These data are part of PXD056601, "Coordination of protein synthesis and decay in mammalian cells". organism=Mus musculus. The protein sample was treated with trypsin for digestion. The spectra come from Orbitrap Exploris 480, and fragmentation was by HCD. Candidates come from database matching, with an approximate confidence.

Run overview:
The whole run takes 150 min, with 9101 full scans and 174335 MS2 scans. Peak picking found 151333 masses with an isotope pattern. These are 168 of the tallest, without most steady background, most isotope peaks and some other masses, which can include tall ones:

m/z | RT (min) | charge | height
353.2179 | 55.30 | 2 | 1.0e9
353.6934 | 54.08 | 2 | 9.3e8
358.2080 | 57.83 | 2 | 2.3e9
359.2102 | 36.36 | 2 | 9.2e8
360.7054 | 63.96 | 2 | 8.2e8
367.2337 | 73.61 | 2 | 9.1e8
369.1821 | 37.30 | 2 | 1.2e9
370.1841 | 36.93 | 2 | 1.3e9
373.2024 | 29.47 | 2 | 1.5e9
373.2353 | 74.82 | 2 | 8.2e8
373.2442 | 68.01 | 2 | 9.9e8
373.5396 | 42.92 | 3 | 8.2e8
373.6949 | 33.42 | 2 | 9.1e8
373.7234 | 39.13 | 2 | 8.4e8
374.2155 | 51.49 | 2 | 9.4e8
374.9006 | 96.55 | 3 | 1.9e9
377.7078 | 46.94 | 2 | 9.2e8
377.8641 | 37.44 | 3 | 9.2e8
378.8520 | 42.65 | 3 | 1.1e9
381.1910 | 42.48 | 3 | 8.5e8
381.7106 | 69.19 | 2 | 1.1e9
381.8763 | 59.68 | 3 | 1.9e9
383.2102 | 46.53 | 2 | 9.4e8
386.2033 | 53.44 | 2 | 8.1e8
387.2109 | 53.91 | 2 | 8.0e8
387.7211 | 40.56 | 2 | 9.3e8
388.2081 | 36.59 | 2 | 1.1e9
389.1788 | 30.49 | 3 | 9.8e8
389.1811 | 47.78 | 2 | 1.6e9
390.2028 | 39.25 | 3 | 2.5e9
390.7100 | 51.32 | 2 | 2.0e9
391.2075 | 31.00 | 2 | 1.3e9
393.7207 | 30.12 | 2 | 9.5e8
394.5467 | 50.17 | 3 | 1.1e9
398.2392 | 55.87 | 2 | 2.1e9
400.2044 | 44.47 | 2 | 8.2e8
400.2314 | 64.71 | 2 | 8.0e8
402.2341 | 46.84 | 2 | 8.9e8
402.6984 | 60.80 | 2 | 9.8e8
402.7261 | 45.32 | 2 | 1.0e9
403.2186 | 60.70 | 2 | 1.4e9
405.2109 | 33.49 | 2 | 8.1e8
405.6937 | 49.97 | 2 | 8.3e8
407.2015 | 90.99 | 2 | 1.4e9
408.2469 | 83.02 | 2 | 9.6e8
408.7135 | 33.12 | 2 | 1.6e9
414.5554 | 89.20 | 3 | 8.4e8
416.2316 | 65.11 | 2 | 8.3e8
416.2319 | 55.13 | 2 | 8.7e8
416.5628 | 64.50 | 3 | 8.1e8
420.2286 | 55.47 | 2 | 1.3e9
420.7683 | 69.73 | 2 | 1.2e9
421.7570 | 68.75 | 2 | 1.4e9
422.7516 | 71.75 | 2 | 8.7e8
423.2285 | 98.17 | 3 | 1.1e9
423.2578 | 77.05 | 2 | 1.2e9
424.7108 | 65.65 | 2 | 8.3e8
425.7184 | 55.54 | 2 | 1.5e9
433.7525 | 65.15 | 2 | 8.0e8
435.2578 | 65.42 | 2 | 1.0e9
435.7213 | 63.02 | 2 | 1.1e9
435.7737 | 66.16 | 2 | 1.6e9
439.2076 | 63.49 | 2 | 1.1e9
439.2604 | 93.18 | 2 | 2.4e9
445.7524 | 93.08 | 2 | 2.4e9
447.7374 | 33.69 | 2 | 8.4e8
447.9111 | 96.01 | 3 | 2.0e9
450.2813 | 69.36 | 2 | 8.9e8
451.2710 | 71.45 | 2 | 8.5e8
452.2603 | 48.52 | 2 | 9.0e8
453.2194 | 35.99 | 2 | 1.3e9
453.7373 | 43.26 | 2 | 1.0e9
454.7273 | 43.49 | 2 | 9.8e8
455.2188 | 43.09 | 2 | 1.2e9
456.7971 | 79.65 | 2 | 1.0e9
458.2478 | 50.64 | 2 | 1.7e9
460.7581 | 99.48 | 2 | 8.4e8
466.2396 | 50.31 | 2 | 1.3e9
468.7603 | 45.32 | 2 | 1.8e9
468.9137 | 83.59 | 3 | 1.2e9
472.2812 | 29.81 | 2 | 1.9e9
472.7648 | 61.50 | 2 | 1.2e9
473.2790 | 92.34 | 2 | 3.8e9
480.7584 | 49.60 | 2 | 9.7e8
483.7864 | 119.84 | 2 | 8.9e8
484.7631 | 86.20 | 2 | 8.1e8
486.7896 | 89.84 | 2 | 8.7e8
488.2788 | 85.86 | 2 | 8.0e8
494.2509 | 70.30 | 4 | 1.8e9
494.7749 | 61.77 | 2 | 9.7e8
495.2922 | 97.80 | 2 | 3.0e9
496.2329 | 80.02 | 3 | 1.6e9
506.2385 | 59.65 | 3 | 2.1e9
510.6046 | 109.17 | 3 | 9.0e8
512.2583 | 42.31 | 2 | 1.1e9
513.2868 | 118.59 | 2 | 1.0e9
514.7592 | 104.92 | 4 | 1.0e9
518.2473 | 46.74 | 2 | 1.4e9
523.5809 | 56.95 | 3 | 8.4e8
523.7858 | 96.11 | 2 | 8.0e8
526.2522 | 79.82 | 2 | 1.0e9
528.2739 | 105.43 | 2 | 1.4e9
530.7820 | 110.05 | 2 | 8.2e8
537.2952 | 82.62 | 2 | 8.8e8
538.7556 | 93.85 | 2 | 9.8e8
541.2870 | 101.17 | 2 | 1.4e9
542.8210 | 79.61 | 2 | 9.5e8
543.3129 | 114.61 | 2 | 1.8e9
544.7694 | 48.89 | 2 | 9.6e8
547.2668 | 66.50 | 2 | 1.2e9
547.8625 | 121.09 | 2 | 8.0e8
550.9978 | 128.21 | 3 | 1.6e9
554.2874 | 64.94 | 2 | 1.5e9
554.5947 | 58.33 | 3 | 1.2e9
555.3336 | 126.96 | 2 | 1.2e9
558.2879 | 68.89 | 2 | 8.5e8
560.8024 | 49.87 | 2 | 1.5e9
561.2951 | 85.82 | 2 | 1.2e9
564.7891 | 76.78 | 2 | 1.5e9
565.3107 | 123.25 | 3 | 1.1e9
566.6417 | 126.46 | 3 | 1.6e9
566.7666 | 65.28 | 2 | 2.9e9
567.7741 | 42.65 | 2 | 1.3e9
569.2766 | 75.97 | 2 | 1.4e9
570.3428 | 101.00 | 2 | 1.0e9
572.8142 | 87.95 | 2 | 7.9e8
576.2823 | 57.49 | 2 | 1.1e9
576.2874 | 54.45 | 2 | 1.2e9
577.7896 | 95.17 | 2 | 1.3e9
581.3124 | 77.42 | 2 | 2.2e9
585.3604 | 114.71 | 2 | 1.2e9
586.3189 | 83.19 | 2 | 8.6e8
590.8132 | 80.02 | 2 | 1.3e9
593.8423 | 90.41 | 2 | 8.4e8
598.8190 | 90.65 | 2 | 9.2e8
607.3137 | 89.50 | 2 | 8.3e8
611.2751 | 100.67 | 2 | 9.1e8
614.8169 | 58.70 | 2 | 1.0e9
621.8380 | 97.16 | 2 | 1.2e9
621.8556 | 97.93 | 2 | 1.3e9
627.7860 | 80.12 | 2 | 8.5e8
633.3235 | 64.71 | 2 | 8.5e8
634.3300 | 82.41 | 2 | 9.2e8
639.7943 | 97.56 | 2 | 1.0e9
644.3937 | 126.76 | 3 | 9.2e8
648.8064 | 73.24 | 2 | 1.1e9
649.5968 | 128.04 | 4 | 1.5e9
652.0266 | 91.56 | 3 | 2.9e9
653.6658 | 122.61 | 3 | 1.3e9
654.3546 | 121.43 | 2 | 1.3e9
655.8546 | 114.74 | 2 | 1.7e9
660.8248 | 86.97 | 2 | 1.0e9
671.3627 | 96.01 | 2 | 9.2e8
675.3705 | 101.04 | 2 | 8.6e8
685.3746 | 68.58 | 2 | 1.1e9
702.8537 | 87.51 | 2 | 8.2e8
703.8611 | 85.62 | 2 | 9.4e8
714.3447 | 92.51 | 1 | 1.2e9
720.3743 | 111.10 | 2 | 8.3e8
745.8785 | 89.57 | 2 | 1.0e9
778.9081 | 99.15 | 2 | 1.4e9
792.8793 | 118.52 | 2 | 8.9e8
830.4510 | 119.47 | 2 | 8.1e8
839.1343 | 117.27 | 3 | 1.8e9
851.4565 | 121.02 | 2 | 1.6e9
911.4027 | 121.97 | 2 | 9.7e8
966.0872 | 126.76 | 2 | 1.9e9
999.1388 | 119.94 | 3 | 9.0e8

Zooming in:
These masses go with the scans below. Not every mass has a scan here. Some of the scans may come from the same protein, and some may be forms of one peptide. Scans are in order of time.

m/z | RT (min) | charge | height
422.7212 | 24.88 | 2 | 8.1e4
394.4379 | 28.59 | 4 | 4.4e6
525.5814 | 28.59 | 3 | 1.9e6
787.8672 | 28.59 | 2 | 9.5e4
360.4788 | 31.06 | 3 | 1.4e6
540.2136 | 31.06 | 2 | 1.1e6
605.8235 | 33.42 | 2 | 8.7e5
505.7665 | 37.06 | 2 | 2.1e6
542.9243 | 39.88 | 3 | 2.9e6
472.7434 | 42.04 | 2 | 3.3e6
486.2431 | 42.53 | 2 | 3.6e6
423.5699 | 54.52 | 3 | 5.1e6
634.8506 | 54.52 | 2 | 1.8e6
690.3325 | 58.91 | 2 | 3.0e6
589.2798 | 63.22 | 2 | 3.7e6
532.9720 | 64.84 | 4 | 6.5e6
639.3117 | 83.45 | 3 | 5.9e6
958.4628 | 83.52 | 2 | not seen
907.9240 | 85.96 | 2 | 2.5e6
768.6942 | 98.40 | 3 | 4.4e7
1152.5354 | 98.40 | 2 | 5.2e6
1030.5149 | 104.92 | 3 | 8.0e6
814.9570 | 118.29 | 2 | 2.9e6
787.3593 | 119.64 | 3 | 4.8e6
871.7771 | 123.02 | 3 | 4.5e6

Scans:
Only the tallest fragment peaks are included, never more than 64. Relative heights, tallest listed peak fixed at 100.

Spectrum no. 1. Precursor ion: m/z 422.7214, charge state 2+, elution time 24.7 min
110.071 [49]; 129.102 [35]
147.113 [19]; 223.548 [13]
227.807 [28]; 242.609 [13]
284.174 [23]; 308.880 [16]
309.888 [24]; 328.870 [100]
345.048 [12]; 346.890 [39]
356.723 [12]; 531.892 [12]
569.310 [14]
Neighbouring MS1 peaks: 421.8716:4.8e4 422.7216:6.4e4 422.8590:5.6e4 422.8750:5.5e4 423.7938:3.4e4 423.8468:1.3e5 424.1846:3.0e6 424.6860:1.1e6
Proposed peptide: KM(+15.99)GIDHK - 0.98
Peak annotations: 147.113 is y1, 284.174 is y2, 569.310 is y5, 129.102 is y1-H2O, 110.071 is Imm-H

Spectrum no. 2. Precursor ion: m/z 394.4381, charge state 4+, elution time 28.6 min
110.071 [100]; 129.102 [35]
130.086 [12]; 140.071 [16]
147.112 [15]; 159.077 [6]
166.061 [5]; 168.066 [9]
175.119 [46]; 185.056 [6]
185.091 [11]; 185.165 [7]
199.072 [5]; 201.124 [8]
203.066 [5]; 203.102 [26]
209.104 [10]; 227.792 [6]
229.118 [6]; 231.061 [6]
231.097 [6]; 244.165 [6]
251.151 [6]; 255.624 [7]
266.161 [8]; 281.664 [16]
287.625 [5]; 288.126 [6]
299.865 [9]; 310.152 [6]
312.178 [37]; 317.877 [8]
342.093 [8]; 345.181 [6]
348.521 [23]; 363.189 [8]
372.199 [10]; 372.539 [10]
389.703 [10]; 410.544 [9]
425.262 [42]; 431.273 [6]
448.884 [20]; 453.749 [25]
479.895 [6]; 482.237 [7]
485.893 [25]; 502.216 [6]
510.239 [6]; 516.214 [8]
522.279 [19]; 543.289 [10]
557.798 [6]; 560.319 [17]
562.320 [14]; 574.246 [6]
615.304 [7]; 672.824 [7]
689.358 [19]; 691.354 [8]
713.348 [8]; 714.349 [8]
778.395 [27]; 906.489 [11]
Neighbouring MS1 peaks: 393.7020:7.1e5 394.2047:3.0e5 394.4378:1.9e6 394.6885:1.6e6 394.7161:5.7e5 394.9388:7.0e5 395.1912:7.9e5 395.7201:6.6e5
Proposed peptide: TEDDAHKSEHLHR - 0.99
Peak annotations: 175.119 is y1, 312.178 is y2, 425.262 is y3, 562.320 is y4, 281.664 is y4^2+, 778.395 is y6, 389.703 is y6^2+, 906.489 is y7, 453.749 is y7^2+, 522.279 is y8^2+, 348.521 is y8^3+, 557.798 is y9^2+, 372.199 is y9^3+, 615.304 is y10^2+, 410.544 is y10^3+, 672.824 is y11^2+, 448.884 is y11^3+, 231.097 is b2, 203.102 is a2, 203.066 is internal DD-CO, 209.104 is internal AH, 231.061 is internal DD, 251.151 is internal HL, 266.161 is internal HK, 482.237 is internal HKSE, 110.071 is Imm-H

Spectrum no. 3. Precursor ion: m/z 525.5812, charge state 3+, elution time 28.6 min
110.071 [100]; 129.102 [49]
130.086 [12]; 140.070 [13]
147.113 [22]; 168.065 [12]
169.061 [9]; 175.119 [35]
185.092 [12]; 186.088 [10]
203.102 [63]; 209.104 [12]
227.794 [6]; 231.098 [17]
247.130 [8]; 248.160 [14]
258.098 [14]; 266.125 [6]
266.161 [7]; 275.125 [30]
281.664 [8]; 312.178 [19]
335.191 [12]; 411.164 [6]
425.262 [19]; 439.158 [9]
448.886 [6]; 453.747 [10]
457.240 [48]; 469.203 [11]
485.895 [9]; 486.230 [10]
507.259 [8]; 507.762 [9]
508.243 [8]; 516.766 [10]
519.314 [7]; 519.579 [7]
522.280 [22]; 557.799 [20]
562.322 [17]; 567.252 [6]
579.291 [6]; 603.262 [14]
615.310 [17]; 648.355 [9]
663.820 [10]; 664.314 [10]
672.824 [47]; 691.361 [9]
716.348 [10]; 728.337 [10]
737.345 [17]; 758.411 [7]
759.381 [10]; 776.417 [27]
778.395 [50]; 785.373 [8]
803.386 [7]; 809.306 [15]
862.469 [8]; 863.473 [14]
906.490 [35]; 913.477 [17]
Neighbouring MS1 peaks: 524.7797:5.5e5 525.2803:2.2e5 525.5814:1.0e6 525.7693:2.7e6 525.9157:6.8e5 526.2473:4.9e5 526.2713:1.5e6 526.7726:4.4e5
The same neutral mass as scan 2, in a different charge state and at about the same time. Recurring here: scan 2's y6, y7, y7^2+, y8^2+, y9^2+, y10^2+, y11^2+ and y11^3+.
Proposed peptide: TEDDAHKSEHLHR - 0.99
Peak annotations: 175.119 is y1, 312.178 is y2, 425.262 is y3, 562.322 is y4, 281.664 is y4^2+, 691.361 is y5, 778.395 is y6, 906.490 is y7, 453.747 is y7^2+, 522.280 is y8^2+, 557.799 is y9^2+, 615.310 is y10^2+, 672.824 is y11^2+, 448.886 is y11^3+, 737.345 is y12^2+, 231.098 is b2, 663.820 is y11-H2O^2+, 664.314 is y11-NH3^2+, 728.337 is y12-H2O^2+, 203.102 is a2, 519.579 is parent-H2O^3+, 209.104 is internal AH, 266.161 is internal HK, 439.158 is internal DDAH, 110.071 is Imm-H
Further peaks fit a co-eluting peptide: HHQEALSTK (2+), giving 147.113 is y1, 248.160 is y2, 275.125 is b2, 335.191 is y3, 519.314 is y5, 603.262 is b5, 648.355 is y6, 716.348 is b6, 776.417 is y7, 913.477 is y8

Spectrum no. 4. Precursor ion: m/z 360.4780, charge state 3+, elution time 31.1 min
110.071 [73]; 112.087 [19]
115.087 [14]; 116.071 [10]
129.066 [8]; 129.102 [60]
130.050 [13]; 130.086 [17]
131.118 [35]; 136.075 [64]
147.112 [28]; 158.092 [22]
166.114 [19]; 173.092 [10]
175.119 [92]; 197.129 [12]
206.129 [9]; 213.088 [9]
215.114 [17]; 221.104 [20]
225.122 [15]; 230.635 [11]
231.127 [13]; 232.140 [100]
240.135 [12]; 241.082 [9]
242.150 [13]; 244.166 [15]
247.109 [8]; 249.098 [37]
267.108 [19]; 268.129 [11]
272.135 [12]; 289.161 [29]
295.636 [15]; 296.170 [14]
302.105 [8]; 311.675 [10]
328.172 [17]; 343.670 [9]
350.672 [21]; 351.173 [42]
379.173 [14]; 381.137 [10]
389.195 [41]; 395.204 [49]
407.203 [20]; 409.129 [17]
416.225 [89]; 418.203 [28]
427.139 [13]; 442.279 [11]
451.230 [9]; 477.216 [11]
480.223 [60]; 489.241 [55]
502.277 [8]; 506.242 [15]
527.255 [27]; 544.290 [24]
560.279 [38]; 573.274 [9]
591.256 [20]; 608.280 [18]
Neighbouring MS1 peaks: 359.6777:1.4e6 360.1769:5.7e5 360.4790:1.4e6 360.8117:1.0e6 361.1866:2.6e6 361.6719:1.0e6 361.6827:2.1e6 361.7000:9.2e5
Proposed peptide: EHC(+57.02)EEYGR - 0.99
Peak annotations: 175.119 is y1, 232.140 is y2, 395.204 is y3, 267.108 is b2, 427.139 is b3, 158.092 is y1-NH3, 215.114 is y2-NH3, 249.098 is b2-H2O, 409.129 is b3-H2O, 110.071 is Imm-H, 112.087 is Imm-R-NH3, 136.075 is Imm-Y

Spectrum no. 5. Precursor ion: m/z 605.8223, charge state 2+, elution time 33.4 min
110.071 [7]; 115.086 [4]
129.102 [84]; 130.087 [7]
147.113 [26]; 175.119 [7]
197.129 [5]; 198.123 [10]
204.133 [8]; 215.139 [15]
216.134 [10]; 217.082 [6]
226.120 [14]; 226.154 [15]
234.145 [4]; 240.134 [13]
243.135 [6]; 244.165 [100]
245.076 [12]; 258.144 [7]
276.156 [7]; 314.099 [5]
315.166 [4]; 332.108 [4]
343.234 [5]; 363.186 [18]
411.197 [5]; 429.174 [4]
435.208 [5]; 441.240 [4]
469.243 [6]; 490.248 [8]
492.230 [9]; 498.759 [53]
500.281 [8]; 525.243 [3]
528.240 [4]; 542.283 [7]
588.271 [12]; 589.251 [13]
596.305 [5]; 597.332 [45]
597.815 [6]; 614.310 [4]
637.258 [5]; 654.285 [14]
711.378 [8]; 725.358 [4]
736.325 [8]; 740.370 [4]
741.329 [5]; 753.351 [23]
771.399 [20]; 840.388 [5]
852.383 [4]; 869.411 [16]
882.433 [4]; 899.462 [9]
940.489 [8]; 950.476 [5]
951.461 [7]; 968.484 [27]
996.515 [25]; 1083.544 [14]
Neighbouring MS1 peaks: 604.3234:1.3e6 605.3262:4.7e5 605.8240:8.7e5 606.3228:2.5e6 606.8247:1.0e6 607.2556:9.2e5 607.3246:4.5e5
Proposed peptide: EIEKNPPAQGK - 0.99
Peak annotations: 147.113 is y1, 204.133 is y2, 597.332 is y6, 243.135 is b2, 500.281 is b4, 614.310 is b5, 711.378 is b6, 129.102 is y1-H2O, 130.087 is y1-NH3, 315.166 is y3-NH3, 596.305 is b5-H2O, 215.139 is a2

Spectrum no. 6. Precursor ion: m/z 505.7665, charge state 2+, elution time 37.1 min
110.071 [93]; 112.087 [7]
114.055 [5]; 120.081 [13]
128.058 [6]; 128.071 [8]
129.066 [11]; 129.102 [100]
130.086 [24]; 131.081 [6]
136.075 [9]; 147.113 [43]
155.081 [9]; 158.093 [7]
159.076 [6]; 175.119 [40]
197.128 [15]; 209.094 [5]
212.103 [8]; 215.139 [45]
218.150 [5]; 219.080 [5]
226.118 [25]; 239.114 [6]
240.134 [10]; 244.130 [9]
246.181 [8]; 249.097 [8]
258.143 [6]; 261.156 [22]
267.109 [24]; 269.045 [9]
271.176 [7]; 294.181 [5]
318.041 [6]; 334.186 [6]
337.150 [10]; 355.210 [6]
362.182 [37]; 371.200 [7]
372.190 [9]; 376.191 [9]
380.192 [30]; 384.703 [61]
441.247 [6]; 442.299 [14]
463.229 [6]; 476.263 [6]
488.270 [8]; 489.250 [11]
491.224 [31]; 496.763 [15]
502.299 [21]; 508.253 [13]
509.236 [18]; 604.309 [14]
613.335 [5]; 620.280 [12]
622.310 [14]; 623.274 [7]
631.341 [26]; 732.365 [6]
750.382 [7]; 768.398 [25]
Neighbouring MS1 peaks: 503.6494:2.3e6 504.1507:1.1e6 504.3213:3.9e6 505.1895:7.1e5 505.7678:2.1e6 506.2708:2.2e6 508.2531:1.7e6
Proposed peptide: EIHELQNK - 0.99
Peak annotations: 147.113 is y1, 261.156 is y2, 502.299 is y4, 631.341 is y5, 768.398 is y6, 384.703 is y6^2+, 441.247 is y7^2+, 380.192 is b3, 509.236 is b4, 750.382 is b6, 129.102 is y1-H2O, 130.086 is y1-NH3, 244.130 is y2-NH3, 372.190 is y3-NH3, 613.335 is y5-H2O, 376.191 is y6-NH3^2+, 362.182 is b3-H2O, 491.224 is b4-H2O, 604.309 is b5-H2O, 732.365 is b6-H2O, 215.139 is a2, 496.763 is parent-H2O^2+, 239.114 is internal HE-CO, 249.097 is internal HE-H2O, 267.109 is internal HE, 508.253 is internal HELQ, 110.071 is Imm-H

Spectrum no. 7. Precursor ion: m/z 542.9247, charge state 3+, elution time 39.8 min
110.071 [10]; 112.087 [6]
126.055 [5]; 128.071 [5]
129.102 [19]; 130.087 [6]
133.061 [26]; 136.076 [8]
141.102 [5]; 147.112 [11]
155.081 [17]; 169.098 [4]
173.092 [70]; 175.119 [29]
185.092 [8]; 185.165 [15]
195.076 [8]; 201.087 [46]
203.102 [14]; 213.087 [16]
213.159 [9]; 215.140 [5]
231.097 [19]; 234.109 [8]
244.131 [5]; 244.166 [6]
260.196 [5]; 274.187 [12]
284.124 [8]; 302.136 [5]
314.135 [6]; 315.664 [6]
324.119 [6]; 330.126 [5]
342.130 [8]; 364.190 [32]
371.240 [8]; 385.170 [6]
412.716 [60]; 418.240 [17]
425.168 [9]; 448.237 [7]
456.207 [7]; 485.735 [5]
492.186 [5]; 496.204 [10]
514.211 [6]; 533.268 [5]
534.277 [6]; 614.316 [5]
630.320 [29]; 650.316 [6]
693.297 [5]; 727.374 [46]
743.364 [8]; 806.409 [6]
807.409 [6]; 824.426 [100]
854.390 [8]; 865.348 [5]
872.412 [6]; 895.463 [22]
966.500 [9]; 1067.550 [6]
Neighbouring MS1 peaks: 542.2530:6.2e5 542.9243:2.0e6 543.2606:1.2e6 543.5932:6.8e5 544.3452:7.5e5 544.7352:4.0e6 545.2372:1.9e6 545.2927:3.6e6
Proposed peptide: AEETETAAPPPDKDR - 0.99
Peak annotations: 175.119 is y1, 418.240 is y3, 533.268 is y4, 630.320 is y5, 315.664 is y5^2+, 727.374 is y6, 364.190 is y6^2+, 824.426 is y7, 412.716 is y7^2+, 895.463 is y8, 448.237 is y8^2+, 966.500 is y9, 1067.550 is y10, 534.277 is y10^2+, 201.087 is b2, 330.126 is b3, 806.409 is y7-H2O, 173.092 is a2, 302.136 is a3, 141.102 is internal AP-CO, 169.098 is internal AP, 185.092 is internal PD-CO, 203.102 is internal ET-CO, 213.087 is internal PD, 231.097 is internal ET, 244.131 is internal DK, 456.207 is internal PDKD, 650.316 is internal PPPDKD, 112.087 is Imm-R-NH3, 807.409 is y7-H2O isotope

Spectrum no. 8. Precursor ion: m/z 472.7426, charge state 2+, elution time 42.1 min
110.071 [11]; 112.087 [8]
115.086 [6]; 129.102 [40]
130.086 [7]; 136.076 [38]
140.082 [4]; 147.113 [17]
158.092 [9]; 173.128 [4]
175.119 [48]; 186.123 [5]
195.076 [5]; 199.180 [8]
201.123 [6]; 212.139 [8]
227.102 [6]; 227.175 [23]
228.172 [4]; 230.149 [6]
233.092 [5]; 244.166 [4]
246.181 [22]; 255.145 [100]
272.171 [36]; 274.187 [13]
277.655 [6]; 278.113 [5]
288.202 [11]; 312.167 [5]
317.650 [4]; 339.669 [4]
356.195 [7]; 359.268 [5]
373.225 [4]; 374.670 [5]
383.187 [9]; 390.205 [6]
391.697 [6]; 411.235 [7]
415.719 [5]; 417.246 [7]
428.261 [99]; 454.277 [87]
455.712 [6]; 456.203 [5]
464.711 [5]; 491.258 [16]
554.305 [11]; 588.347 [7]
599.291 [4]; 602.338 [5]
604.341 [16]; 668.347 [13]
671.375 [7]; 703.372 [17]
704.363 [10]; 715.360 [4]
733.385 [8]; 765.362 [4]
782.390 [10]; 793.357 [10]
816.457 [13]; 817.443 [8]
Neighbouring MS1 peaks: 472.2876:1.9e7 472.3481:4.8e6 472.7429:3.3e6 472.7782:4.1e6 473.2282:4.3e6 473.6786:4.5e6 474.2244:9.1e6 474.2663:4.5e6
Proposed peptide: NPEITTNR - 0.90
Peak annotations: 175.119 is y1, 390.205 is y3, 491.258 is y4, 604.341 is y5, 733.385 is y6, 415.719 is y7^2+, 158.092 is y1-NH3, 715.360 is y6-H2O, 195.076 is b2-NH3, 112.087 is Imm-R-NH3

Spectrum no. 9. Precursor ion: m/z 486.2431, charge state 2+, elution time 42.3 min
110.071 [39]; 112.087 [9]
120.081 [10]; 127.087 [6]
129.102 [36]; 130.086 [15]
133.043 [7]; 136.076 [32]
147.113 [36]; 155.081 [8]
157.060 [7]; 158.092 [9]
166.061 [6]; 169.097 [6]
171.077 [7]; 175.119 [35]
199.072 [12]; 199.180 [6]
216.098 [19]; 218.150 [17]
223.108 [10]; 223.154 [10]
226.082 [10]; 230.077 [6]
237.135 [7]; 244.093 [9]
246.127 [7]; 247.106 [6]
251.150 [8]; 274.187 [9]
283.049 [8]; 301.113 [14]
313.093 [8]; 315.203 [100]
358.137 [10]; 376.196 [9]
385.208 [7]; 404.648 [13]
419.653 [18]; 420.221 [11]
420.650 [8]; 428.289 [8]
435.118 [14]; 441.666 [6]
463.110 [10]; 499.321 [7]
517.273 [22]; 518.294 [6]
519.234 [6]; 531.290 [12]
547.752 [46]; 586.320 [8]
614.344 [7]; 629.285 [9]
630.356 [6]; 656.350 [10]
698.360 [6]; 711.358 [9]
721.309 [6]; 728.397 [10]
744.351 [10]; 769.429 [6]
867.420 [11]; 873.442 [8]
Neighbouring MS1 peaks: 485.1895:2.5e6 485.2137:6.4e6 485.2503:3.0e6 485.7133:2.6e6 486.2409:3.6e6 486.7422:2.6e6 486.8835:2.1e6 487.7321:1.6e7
Proposed peptide: NENDAIPAK - 0.99
Peak annotations: 147.113 is y1, 218.150 is y2, 315.203 is y3, 428.289 is y4, 499.321 is y5, 614.344 is y6, 728.397 is y7, 244.093 is b2, 358.137 is b3, 129.102 is y1-H2O, 130.086 is y1-NH3, 711.358 is y7-NH3, 420.221 is y8-H2O^2+, 226.082 is b2-H2O, 216.098 is a2, 301.113 is internal NDA

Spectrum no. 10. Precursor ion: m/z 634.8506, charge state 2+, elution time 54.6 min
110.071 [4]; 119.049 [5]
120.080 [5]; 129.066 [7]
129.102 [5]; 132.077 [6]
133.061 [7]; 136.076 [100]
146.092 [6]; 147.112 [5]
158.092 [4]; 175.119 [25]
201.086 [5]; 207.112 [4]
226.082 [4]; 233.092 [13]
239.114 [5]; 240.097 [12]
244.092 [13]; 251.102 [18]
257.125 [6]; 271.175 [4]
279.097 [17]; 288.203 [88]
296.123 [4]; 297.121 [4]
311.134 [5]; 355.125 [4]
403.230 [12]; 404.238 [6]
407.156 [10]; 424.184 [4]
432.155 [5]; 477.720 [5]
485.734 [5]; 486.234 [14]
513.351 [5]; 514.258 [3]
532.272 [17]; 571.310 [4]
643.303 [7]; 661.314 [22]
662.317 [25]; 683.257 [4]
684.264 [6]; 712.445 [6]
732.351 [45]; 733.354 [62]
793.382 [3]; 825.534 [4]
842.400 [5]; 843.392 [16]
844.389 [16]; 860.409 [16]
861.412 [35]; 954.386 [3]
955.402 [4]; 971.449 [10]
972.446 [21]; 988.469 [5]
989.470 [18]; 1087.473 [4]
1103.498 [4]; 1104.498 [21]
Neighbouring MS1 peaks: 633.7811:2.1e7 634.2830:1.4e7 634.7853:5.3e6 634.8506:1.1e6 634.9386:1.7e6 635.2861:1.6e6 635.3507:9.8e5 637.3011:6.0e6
Proposed peptide: ENAELAQPLRK - 0.90
Peak annotations: 147.112 is y1, 513.351 is y4, 712.445 is y6, 825.534 is y7, 244.092 is b2, 129.102 is y1-H2O, 226.082 is b2-H2O, 297.121 is b3-H2O
Further peaks fit a co-eluting peptide: YDQQAEEDLR (2+), giving 175.119 is y1, 279.097 is b2, 288.203 is y2, 403.230 is y3, 407.156 is b3, 532.272 is y4, 661.314 is y5, 732.351 is y6, 860.409 is y7, 988.469 is y8, 1103.498 is y9

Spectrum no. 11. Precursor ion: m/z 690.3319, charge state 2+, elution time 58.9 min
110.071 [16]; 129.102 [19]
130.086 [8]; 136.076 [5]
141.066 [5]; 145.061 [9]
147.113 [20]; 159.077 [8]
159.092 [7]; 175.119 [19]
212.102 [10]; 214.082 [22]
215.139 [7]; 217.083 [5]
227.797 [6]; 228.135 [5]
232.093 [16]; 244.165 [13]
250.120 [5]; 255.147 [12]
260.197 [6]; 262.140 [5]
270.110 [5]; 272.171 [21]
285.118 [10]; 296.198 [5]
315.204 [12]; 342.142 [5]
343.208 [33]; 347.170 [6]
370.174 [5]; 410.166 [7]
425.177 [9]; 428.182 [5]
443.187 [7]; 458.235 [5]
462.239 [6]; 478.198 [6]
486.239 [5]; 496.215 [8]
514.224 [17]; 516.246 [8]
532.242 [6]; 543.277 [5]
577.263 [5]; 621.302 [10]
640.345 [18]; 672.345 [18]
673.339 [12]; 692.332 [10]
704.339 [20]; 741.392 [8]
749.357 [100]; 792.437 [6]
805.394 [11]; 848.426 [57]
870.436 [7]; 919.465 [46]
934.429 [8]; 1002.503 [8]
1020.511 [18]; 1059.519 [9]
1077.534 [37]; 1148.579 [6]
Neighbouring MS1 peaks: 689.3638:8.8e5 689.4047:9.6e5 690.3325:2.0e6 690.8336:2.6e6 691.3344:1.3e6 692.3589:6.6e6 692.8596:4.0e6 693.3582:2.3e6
Proposed peptide: SGSAGTAVGAYDAPR - 0.99
Peak annotations: 175.119 is y1, 272.171 is y2, 343.208 is y3, 458.235 is y4, 621.302 is y5, 692.332 is y6, 749.357 is y7, 848.426 is y8, 919.465 is y9, 1020.511 is y10, 1077.534 is y11, 1148.579 is y12, 145.061 is b2, 232.093 is b3, 532.242 is b7, 255.147 is y2-NH3, 1002.503 is y10-H2O, 1059.519 is y11-H2O, 214.082 is b3-H2O, 285.118 is b4-H2O, 342.142 is b5-H2O, 443.187 is b6-H2O, 514.224 is b7-H2O, 141.066 is internal SA-H2O, 159.077 is internal SA, 228.135 is internal AVG, 136.076 is Imm-Y

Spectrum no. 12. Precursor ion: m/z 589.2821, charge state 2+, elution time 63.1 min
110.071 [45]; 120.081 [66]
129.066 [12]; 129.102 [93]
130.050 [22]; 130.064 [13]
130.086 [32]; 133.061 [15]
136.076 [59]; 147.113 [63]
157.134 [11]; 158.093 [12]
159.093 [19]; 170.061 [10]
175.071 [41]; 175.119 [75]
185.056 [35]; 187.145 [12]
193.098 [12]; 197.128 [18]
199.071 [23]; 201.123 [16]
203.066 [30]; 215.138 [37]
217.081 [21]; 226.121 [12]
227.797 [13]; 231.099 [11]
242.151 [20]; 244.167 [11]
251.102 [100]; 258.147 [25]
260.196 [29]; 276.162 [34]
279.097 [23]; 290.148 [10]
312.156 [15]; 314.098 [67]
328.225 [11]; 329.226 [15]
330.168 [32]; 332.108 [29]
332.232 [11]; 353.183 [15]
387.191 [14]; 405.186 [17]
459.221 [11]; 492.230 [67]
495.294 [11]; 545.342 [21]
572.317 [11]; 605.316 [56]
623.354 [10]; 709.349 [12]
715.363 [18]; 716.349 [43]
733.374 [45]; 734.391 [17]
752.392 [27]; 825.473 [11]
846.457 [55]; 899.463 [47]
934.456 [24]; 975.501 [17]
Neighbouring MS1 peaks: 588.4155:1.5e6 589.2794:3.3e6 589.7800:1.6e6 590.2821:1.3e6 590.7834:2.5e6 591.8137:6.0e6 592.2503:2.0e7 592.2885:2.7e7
Proposed peptide: DSELQLSEEK - 0.99
Peak annotations: 147.113 is y1, 492.230 is y4, 605.316 is y5, 733.374 is y6, 846.457 is y7, 975.501 is y8, 203.066 is b2, 332.108 is b3, 129.102 is y1-H2O, 130.086 is y1-NH3, 258.147 is y2-H2O, 387.191 is y3-H2O, 715.363 is y6-H2O, 716.349 is y6-NH3, 185.056 is b2-H2O, 314.098 is b3-H2O, 175.071 is a2, 312.156 is internal SEL-H2O, 330.168 is internal SEL

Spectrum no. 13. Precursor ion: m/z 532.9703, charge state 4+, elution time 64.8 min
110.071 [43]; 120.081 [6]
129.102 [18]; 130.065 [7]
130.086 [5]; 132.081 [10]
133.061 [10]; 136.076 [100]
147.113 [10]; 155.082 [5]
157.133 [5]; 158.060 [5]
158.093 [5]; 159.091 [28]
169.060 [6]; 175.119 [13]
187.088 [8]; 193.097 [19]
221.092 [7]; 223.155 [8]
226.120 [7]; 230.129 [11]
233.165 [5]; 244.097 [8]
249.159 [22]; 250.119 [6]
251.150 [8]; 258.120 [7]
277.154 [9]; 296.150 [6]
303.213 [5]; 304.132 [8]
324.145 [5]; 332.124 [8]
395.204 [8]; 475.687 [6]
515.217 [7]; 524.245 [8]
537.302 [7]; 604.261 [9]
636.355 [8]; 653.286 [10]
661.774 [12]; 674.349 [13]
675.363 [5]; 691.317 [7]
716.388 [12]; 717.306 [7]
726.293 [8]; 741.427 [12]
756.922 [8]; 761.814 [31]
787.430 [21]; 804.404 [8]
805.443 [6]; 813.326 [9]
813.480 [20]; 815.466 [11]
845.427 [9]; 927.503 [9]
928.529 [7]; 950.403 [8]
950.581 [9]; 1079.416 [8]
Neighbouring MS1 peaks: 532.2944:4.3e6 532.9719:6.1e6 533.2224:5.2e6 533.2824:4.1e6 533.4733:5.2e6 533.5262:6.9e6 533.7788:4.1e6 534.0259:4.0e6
Proposed peptide: EGYAWAEDKEHC(+57.02)EEYGR - 0.99
Peak annotations: 175.119 is y1, 395.204 is y3, 524.245 is y4, 653.286 is y5, 813.326 is y6, 475.687 is y7^2+, 1079.416 is y8, 604.261 is y9^2+, 661.774 is y10^2+, 726.293 is y11^2+, 761.814 is y12^2+, 158.093 is y1-NH3, 169.060 is b2-H2O, 332.124 is b3-H2O, 193.097 is internal GY-CO, 221.092 is internal GY, 110.071 is Imm-H, 136.076 is Imm-Y, 159.091 is Imm-W

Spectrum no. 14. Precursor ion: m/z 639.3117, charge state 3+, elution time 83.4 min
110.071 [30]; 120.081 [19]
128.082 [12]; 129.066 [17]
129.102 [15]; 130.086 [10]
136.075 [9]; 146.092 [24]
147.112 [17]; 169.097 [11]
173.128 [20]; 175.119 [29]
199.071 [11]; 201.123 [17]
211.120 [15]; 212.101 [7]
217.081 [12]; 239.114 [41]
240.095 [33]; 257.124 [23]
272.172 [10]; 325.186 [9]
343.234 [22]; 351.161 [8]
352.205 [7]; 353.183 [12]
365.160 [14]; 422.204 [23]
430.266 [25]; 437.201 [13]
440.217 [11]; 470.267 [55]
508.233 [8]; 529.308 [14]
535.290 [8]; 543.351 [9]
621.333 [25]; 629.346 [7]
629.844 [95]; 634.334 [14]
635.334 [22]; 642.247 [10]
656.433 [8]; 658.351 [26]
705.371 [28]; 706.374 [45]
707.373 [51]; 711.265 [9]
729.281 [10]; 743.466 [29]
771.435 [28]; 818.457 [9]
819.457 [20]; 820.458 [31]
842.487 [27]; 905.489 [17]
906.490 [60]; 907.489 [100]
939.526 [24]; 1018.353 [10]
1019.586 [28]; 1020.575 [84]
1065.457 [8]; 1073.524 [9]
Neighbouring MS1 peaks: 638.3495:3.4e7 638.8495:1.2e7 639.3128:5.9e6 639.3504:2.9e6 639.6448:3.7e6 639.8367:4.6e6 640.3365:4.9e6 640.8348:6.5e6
Proposed peptide: GHSDSSASESEVSLLSPVK - 0.90
Peak annotations: 147.112 is y1, 343.234 is y3, 430.266 is y4, 543.351 is y5, 656.433 is y6, 743.466 is y7, 642.247 is b7, 729.281 is b8, 129.102 is y1-H2O, 130.086 is y1-NH3, 711.265 is b8-H2O, 110.071 is Imm-H
Further peaks fit a co-eluting peptide: QQISLATQMVR (2+), giving 175.119 is y1, 257.124 is b2, 634.334 is y5, 705.371 is y6, 818.457 is y7, 905.489 is y8

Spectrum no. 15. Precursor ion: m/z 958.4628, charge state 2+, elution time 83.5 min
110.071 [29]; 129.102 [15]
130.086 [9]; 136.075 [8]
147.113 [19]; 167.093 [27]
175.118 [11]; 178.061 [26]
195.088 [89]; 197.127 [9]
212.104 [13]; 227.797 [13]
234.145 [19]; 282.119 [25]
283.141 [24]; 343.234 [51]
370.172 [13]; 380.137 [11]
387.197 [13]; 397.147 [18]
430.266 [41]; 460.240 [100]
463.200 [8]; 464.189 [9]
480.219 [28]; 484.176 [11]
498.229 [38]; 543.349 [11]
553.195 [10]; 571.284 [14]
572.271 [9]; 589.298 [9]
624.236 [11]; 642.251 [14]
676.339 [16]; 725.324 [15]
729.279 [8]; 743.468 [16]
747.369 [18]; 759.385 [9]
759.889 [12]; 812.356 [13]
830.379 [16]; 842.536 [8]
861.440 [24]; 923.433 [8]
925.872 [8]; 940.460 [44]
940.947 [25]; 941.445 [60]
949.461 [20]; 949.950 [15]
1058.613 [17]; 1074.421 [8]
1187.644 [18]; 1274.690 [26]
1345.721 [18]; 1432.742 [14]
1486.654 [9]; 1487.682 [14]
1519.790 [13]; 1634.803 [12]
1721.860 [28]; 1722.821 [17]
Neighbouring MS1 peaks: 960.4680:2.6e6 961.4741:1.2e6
Same neutral mass as scan 14, at another charge and at about the same time. Shared peaks include that scan's b7, b8, y1, y3, y4, y5 and y7.
Proposed peptide: GHSDSSASESEVSLLSPVK - 0.99
Peak annotations: 147.113 is y1, 343.234 is y3, 430.266 is y4, 543.349 is y5, 743.468 is y7, 842.536 is y8, 1058.613 is y10, 1187.644 is y11, 1274.690 is y12, 1345.721 is y13, 1432.742 is y14, 1519.790 is y15, 1634.803 is y16, 1721.860 is y17, 861.440 is y17^2+, 195.088 is b2, 282.119 is b3, 397.147 is b4, 484.176 is b5, 642.251 is b7, 729.279 is b8, 1486.654 is b15, 129.102 is y1-H2O, 130.086 is y1-NH3, 553.195 is b6-H2O, 624.236 is b7-H2O, 167.093 is a2, 949.461 is parent-H2O^2+, 949.950 is parent-NH3^2+, 197.127 is internal PV, 110.071 is Imm-H

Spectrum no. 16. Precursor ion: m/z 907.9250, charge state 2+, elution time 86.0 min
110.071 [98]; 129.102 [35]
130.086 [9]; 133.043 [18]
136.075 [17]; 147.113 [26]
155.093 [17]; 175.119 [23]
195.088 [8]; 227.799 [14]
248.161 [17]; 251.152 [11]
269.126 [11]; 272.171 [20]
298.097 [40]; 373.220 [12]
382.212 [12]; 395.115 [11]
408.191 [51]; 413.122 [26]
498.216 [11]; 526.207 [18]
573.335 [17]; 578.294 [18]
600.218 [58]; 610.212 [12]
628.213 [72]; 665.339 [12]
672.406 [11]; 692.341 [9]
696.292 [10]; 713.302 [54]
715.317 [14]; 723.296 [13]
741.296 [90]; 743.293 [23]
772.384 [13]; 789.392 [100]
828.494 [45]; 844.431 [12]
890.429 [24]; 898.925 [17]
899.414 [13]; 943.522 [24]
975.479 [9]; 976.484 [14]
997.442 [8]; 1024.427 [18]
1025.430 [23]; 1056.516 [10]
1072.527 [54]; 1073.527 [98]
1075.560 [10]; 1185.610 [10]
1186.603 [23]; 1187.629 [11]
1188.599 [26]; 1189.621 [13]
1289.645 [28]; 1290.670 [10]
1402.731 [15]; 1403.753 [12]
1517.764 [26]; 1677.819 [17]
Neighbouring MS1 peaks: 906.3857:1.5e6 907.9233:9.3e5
Proposed peptide: HC(+57.02)DLTNMDGVVTVTPR - 0.99
Peak annotations: 175.119 is y1, 272.171 is y2, 373.220 is y3, 573.335 is y5, 672.406 is y6, 828.494 is y8, 943.522 is y9, 1188.599 is y11, 1289.645 is y12, 1402.731 is y13, 1517.764 is y14, 298.097 is b2, 413.122 is b3, 526.207 is b4, 741.296 is b6, 395.115 is b3-H2O, 723.296 is b6-H2O, 713.302 is b13-NH3^2+, 498.216 is a4, 898.925 is parent-H2O^2+, 899.414 is parent-NH3^2+, 110.071 is Imm-H, 133.043 is Imm-C(cam)

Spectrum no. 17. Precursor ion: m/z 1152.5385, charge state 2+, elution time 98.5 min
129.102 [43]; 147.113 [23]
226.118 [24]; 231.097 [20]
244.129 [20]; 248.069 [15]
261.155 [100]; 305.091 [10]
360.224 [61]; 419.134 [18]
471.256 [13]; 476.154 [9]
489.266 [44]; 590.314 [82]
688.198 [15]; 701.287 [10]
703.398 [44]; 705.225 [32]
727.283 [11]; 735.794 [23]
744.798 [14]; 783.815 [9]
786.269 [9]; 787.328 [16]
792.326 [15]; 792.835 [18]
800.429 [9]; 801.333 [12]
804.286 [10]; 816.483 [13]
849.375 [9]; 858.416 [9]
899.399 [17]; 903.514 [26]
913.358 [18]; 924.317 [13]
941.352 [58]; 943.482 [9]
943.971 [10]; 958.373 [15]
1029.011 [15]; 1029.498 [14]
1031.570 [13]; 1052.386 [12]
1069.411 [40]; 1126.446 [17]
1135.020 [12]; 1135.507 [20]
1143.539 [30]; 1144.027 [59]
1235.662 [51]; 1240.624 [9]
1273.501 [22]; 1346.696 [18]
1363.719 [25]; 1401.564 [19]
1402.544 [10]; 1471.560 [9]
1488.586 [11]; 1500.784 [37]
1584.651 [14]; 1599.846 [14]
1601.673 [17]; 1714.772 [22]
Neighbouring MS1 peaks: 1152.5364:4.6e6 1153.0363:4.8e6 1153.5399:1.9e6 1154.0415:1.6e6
Proposed peptide: C(+57.02)SGNGGGDVHQGFQSLLTEVNK - 0.99
Peak annotations: 147.113 is y1, 261.155 is y2, 360.224 is y3, 489.266 is y4, 590.314 is y5, 703.398 is y6, 816.483 is y7, 903.514 is y8, 1031.570 is y9, 1235.662 is y11, 1363.719 is y12, 1500.784 is y13, 1599.846 is y14, 800.429 is y14^2+, 1029.011 is y20^2+, 248.069 is b2, 305.091 is b3, 419.134 is b4, 476.154 is b5, 705.225 is b8, 804.286 is b9, 941.352 is b10, 1069.411 is b11, 1273.501 is b13, 1401.564 is b14, 701.287 is b14^2+, 1488.586 is b15, 744.798 is b15^2+, 1601.673 is b16, 1714.772 is b17, 129.102 is y1-H2O, 244.129 is y2-NH3, 471.256 is y4-H2O, 1346.696 is y12-NH3, 688.198 is b8-NH3, 924.317 is b10-NH3, 1052.386 is b11-NH3, 1471.560 is b15-NH3, 735.794 is b15-H2O^2+, 1584.651 is b16-NH3, 792.835 is b16-NH3^2+, 849.375 is b17-NH3^2+, 899.399 is b18-H2O^2+, 913.358 is a10, 1143.539 is parent-H2O^2+, 1144.027 is parent-NH3^2+, 231.097 is internal TE

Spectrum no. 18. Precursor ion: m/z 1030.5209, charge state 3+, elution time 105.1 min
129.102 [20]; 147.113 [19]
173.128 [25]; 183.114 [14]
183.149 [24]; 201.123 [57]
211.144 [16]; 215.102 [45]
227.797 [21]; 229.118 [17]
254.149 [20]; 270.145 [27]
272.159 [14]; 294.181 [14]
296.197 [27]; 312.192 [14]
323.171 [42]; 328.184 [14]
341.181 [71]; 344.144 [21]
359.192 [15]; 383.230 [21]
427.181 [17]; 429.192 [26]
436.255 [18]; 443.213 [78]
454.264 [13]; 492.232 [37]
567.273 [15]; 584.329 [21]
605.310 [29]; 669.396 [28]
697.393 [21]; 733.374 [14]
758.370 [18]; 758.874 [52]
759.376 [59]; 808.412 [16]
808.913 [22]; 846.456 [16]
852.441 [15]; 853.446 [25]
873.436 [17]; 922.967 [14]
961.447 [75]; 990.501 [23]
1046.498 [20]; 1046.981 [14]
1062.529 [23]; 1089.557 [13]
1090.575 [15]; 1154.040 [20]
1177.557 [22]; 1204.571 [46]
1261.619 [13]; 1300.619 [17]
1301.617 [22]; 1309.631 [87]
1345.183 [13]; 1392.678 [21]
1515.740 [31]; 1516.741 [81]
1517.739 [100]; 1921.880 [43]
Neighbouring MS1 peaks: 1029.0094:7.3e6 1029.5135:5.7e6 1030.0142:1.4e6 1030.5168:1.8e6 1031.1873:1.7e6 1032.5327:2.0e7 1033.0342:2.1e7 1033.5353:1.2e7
Compared with scan 12, the neutral mass is about 1911.99 Da heavier. The peaks in common include scan 12's y1, y4, y5, y6 and y7.
Proposed peptide: LSLSAPLTTNGLPESTDSKDSELQLSEEK - 0.99
Peak annotations: 147.113 is y1, 492.232 is y4, 605.310 is y5, 733.374 is y6, 846.456 is y7, 1062.529 is y9, 1177.557 is y10, 1392.678 is y12, 1921.880 is y17, 961.447 is y17^2+, 1046.498 is y19^2+, 1154.040 is y21^2+, 1204.571 is y22^2+, 1309.631 is y24^2+, 201.123 is b2, 129.102 is y1-H2O, 1300.619 is y24-H2O^2+, 183.114 is b2-H2O, 296.197 is b3-H2O, 383.230 is b4-H2O, 454.264 is b5-H2O, 173.128 is a2, 254.149 is internal LSA-H2O, 272.159 is internal LSA, 294.181 is internal PLT-H2O, 312.192 is internal PLT, 359.192 is internal SLSA

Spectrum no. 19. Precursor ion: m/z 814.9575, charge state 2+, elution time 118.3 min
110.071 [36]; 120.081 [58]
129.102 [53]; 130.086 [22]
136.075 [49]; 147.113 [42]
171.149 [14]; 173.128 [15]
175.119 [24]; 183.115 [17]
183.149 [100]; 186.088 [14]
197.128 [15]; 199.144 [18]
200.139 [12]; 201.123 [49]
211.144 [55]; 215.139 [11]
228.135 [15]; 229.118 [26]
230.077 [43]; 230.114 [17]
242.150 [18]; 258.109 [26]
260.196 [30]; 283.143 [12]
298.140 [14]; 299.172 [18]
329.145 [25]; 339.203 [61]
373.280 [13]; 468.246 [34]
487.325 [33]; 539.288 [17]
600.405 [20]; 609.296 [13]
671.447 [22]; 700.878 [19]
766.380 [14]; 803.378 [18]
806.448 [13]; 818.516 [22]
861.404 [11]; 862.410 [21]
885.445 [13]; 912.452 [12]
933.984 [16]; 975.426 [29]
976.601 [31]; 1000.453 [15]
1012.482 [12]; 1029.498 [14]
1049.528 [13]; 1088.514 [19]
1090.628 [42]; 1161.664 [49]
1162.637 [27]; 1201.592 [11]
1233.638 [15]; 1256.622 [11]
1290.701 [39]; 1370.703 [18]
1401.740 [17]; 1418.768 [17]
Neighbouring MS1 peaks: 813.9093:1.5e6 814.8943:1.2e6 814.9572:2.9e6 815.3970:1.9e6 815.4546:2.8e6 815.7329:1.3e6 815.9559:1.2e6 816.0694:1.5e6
Proposed peptide: PLQEANGTFALNLLK - 0.99
Peak annotations: 147.113 is y1, 260.196 is y2, 373.280 is y3, 487.325 is y4, 600.405 is y5, 671.447 is y6, 818.516 is y7, 1090.628 is y10, 1161.664 is y11, 1290.701 is y12, 1418.768 is y13, 211.144 is b2, 339.203 is b3, 468.246 is b4, 539.288 is b5, 1029.498 is b10, 1256.622 is b12, 129.102 is y1-H2O, 130.086 is y1-NH3, 1401.740 is y13-NH3, 700.878 is y13-H2O^2+, 1012.482 is b10-NH3, 183.149 is a2, 806.448 is parent-NH3^2+, 186.088 is internal AN, 200.139 is internal LN-CO, 228.135 is internal LN, 230.114 is internal QE-CO, 242.150 is internal LQ, 258.109 is internal QE, 299.172 is internal ALN, 329.145 is internal QEA, 120.081 is Imm-F

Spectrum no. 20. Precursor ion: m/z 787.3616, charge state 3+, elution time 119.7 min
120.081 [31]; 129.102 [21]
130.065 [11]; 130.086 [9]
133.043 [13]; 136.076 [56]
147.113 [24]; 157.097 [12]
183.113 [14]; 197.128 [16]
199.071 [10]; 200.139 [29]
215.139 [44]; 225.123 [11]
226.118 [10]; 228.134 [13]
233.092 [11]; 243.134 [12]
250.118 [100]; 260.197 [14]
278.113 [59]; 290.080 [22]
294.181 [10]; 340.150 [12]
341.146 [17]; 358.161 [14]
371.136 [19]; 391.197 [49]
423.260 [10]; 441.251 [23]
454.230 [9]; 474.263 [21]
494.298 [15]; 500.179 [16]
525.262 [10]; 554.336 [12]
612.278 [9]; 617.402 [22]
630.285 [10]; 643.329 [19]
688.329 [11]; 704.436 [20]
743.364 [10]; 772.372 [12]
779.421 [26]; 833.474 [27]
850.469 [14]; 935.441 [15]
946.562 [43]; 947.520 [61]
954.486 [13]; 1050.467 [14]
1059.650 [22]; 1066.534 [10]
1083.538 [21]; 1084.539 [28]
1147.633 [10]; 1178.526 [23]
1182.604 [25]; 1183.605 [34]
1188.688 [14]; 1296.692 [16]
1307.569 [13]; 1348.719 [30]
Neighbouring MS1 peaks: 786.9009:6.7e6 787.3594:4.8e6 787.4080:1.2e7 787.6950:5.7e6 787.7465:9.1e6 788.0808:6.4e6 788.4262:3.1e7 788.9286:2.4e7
Proposed peptide: SPGTWTIYFEGADYESHLMR - 0.90
Peak annotations: 643.329 is y5, 772.372 is y6, 935.441 is y7, 1050.467 is y8, 1178.526 is y10, 1307.569 is y11, 630.285 is b6, 743.364 is b7, 612.278 is b6-H2O, 157.097 is a2, 120.081 is Imm-F, 136.076 is Imm-Y
Further peaks fit a co-eluting peptide: NYIVEDGDIIFFK (2+), giving 147.113 is y1, 278.113 is b2, 294.181 is y2, 391.197 is b3, 441.251 is y3, 554.336 is y4, 954.486 is y8, 1083.538 is y9, 1182.604 is y10

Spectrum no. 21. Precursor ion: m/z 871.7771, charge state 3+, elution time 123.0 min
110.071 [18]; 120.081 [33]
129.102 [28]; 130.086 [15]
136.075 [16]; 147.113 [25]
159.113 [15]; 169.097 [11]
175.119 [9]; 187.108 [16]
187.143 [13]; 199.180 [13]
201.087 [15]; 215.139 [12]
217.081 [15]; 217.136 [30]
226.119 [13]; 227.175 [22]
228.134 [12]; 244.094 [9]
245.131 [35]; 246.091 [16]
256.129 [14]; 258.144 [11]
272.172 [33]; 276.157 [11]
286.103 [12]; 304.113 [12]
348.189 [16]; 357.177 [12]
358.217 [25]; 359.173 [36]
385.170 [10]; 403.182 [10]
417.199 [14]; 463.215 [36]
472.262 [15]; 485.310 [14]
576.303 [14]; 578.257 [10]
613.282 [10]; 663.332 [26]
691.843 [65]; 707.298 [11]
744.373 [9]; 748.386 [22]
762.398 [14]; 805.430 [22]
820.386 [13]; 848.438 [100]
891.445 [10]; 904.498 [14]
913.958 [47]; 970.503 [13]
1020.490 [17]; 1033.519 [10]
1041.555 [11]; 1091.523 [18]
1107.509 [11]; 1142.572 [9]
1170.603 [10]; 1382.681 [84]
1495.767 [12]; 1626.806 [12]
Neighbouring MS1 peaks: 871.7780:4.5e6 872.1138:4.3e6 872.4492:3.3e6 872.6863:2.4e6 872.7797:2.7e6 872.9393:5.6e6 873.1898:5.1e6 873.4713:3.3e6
Proposed peptide: VSSELNMIIMLPDEHVELSTVEK - 0.99
Peak annotations: 147.113 is y1, 276.157 is y2, 805.430 is y7, 904.498 is y8, 1041.555 is y9, 1170.603 is y10, 1382.681 is y12, 691.843 is y12^2+, 1495.767 is y13, 748.386 is y13^2+, 1626.806 is y14, 187.108 is b2, 403.182 is b4, 129.102 is y1-H2O, 130.086 is y1-NH3, 258.144 is y2-H2O, 169.097 is b2-H2O, 256.129 is b3-H2O, 385.170 is b4-H2O, 613.282 is b6-NH3, 159.113 is a2, 286.103 is internal SSE-H2O, 304.113 is internal SSE, 357.177 is internal ELN, 358.217 is internal MII, 359.173 is internal LNM, 417.199 is internal SSEL, 472.262 is internal LNMI, 578.257 is internal PDEHV, 707.298 is internal PDEHVE, 110.071 is Imm-H

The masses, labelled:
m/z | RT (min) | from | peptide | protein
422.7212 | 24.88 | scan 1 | KM(+15.99)GIDHK | Rtcb
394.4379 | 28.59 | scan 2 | TEDDAHKSEHLHR | Rbm12
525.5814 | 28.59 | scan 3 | TEDDAHKSEHLHR | Rbm12
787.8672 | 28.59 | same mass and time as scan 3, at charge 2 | TEDDAHKSEHLHR | Rbm12
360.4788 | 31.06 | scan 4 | EHC(+57.02)EEYGR | Rtcb
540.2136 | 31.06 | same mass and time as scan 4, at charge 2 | EHC(+57.02)EEYGR | Rtcb
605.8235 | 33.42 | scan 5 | EIEKNPPAQGK | Rbm12
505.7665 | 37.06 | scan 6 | EIHELQNK | Afdn
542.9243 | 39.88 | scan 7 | AEETETAAPPPDKDR | Ppp4r2
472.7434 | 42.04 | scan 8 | NPEITTNR | Wasl
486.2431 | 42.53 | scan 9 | NENDAIPAK | Afdn
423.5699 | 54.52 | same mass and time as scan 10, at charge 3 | ENAELAQPLRK | Afdn
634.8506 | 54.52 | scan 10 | ENAELAQPLRK | Afdn
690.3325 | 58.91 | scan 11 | SGSAGTAVGAYDAPR | Afdn
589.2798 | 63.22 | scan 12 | DSELQLSEEK | Ppp4r2
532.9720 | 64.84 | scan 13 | EGYAWAEDKEHC(+57.02)EEYGR | Rtcb
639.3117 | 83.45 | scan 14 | GHSDSSASESEVSLLSPVK | Ppp4r2
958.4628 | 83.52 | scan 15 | GHSDSSASESEVSLLSPVK | Ppp4r2
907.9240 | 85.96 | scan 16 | HC(+57.02)DLTNMDGVVTVTPR | Afdn
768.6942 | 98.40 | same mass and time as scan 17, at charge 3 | C(+57.02)SGNGGGDVHQGFQSLLTEVNK | Serpinb6
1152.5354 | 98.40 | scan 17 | C(+57.02)SGNGGGDVHQGFQSLLTEVNK | Serpinb6
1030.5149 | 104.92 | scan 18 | LSLSAPLTTNGLPESTDSKDSELQLSEEK | Ppp4r2
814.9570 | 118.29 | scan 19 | PLQEANGTFALNLLK | Serpinb6
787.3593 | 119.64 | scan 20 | SPGTWTIYFEGADYESHLMR | Afdn
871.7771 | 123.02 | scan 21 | VSSELNMIIMLPDEHVELSTVEK | Serpinb6

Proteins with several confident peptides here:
- Scans 1, 4 and 13: 3 peptides of RNA-splicing ligase RtcB homolog (Rtcb, Q99LF4). These scans cover residues 182-198 and 245-251 of its 505 residues.
- Scans 2, 3 and 5: 2 peptides of RNA-binding protein 12 (Rbm12, Q8R4X3). These scans cover residues 594-606 and 626-636 of its 992 residues.
- Scans 6, 9, 10, 11, 16 and 20: 6 peptides of Afadin (Afdn, Q9QZQ1). These scans cover residues 130-138, 449-464, 973-1003, 1537-1544 and 1747-1761 of its 1820 residues.
- Scans 7, 12, 14, 15 and 18: 4 peptides of Serine/threonine-protein phosphatase 4 regulatory subunit 2 (Ppp4r2, Q0VGB7). These scans cover residues 182-229 and 273-287 of its 417 residues.
- Scans 17, 19 and 21: 3 peptides of Serpin B6 (Serpinb6, Q60854). These scans cover residues 3-17, 62-83 and 226-248 of its 378 residues.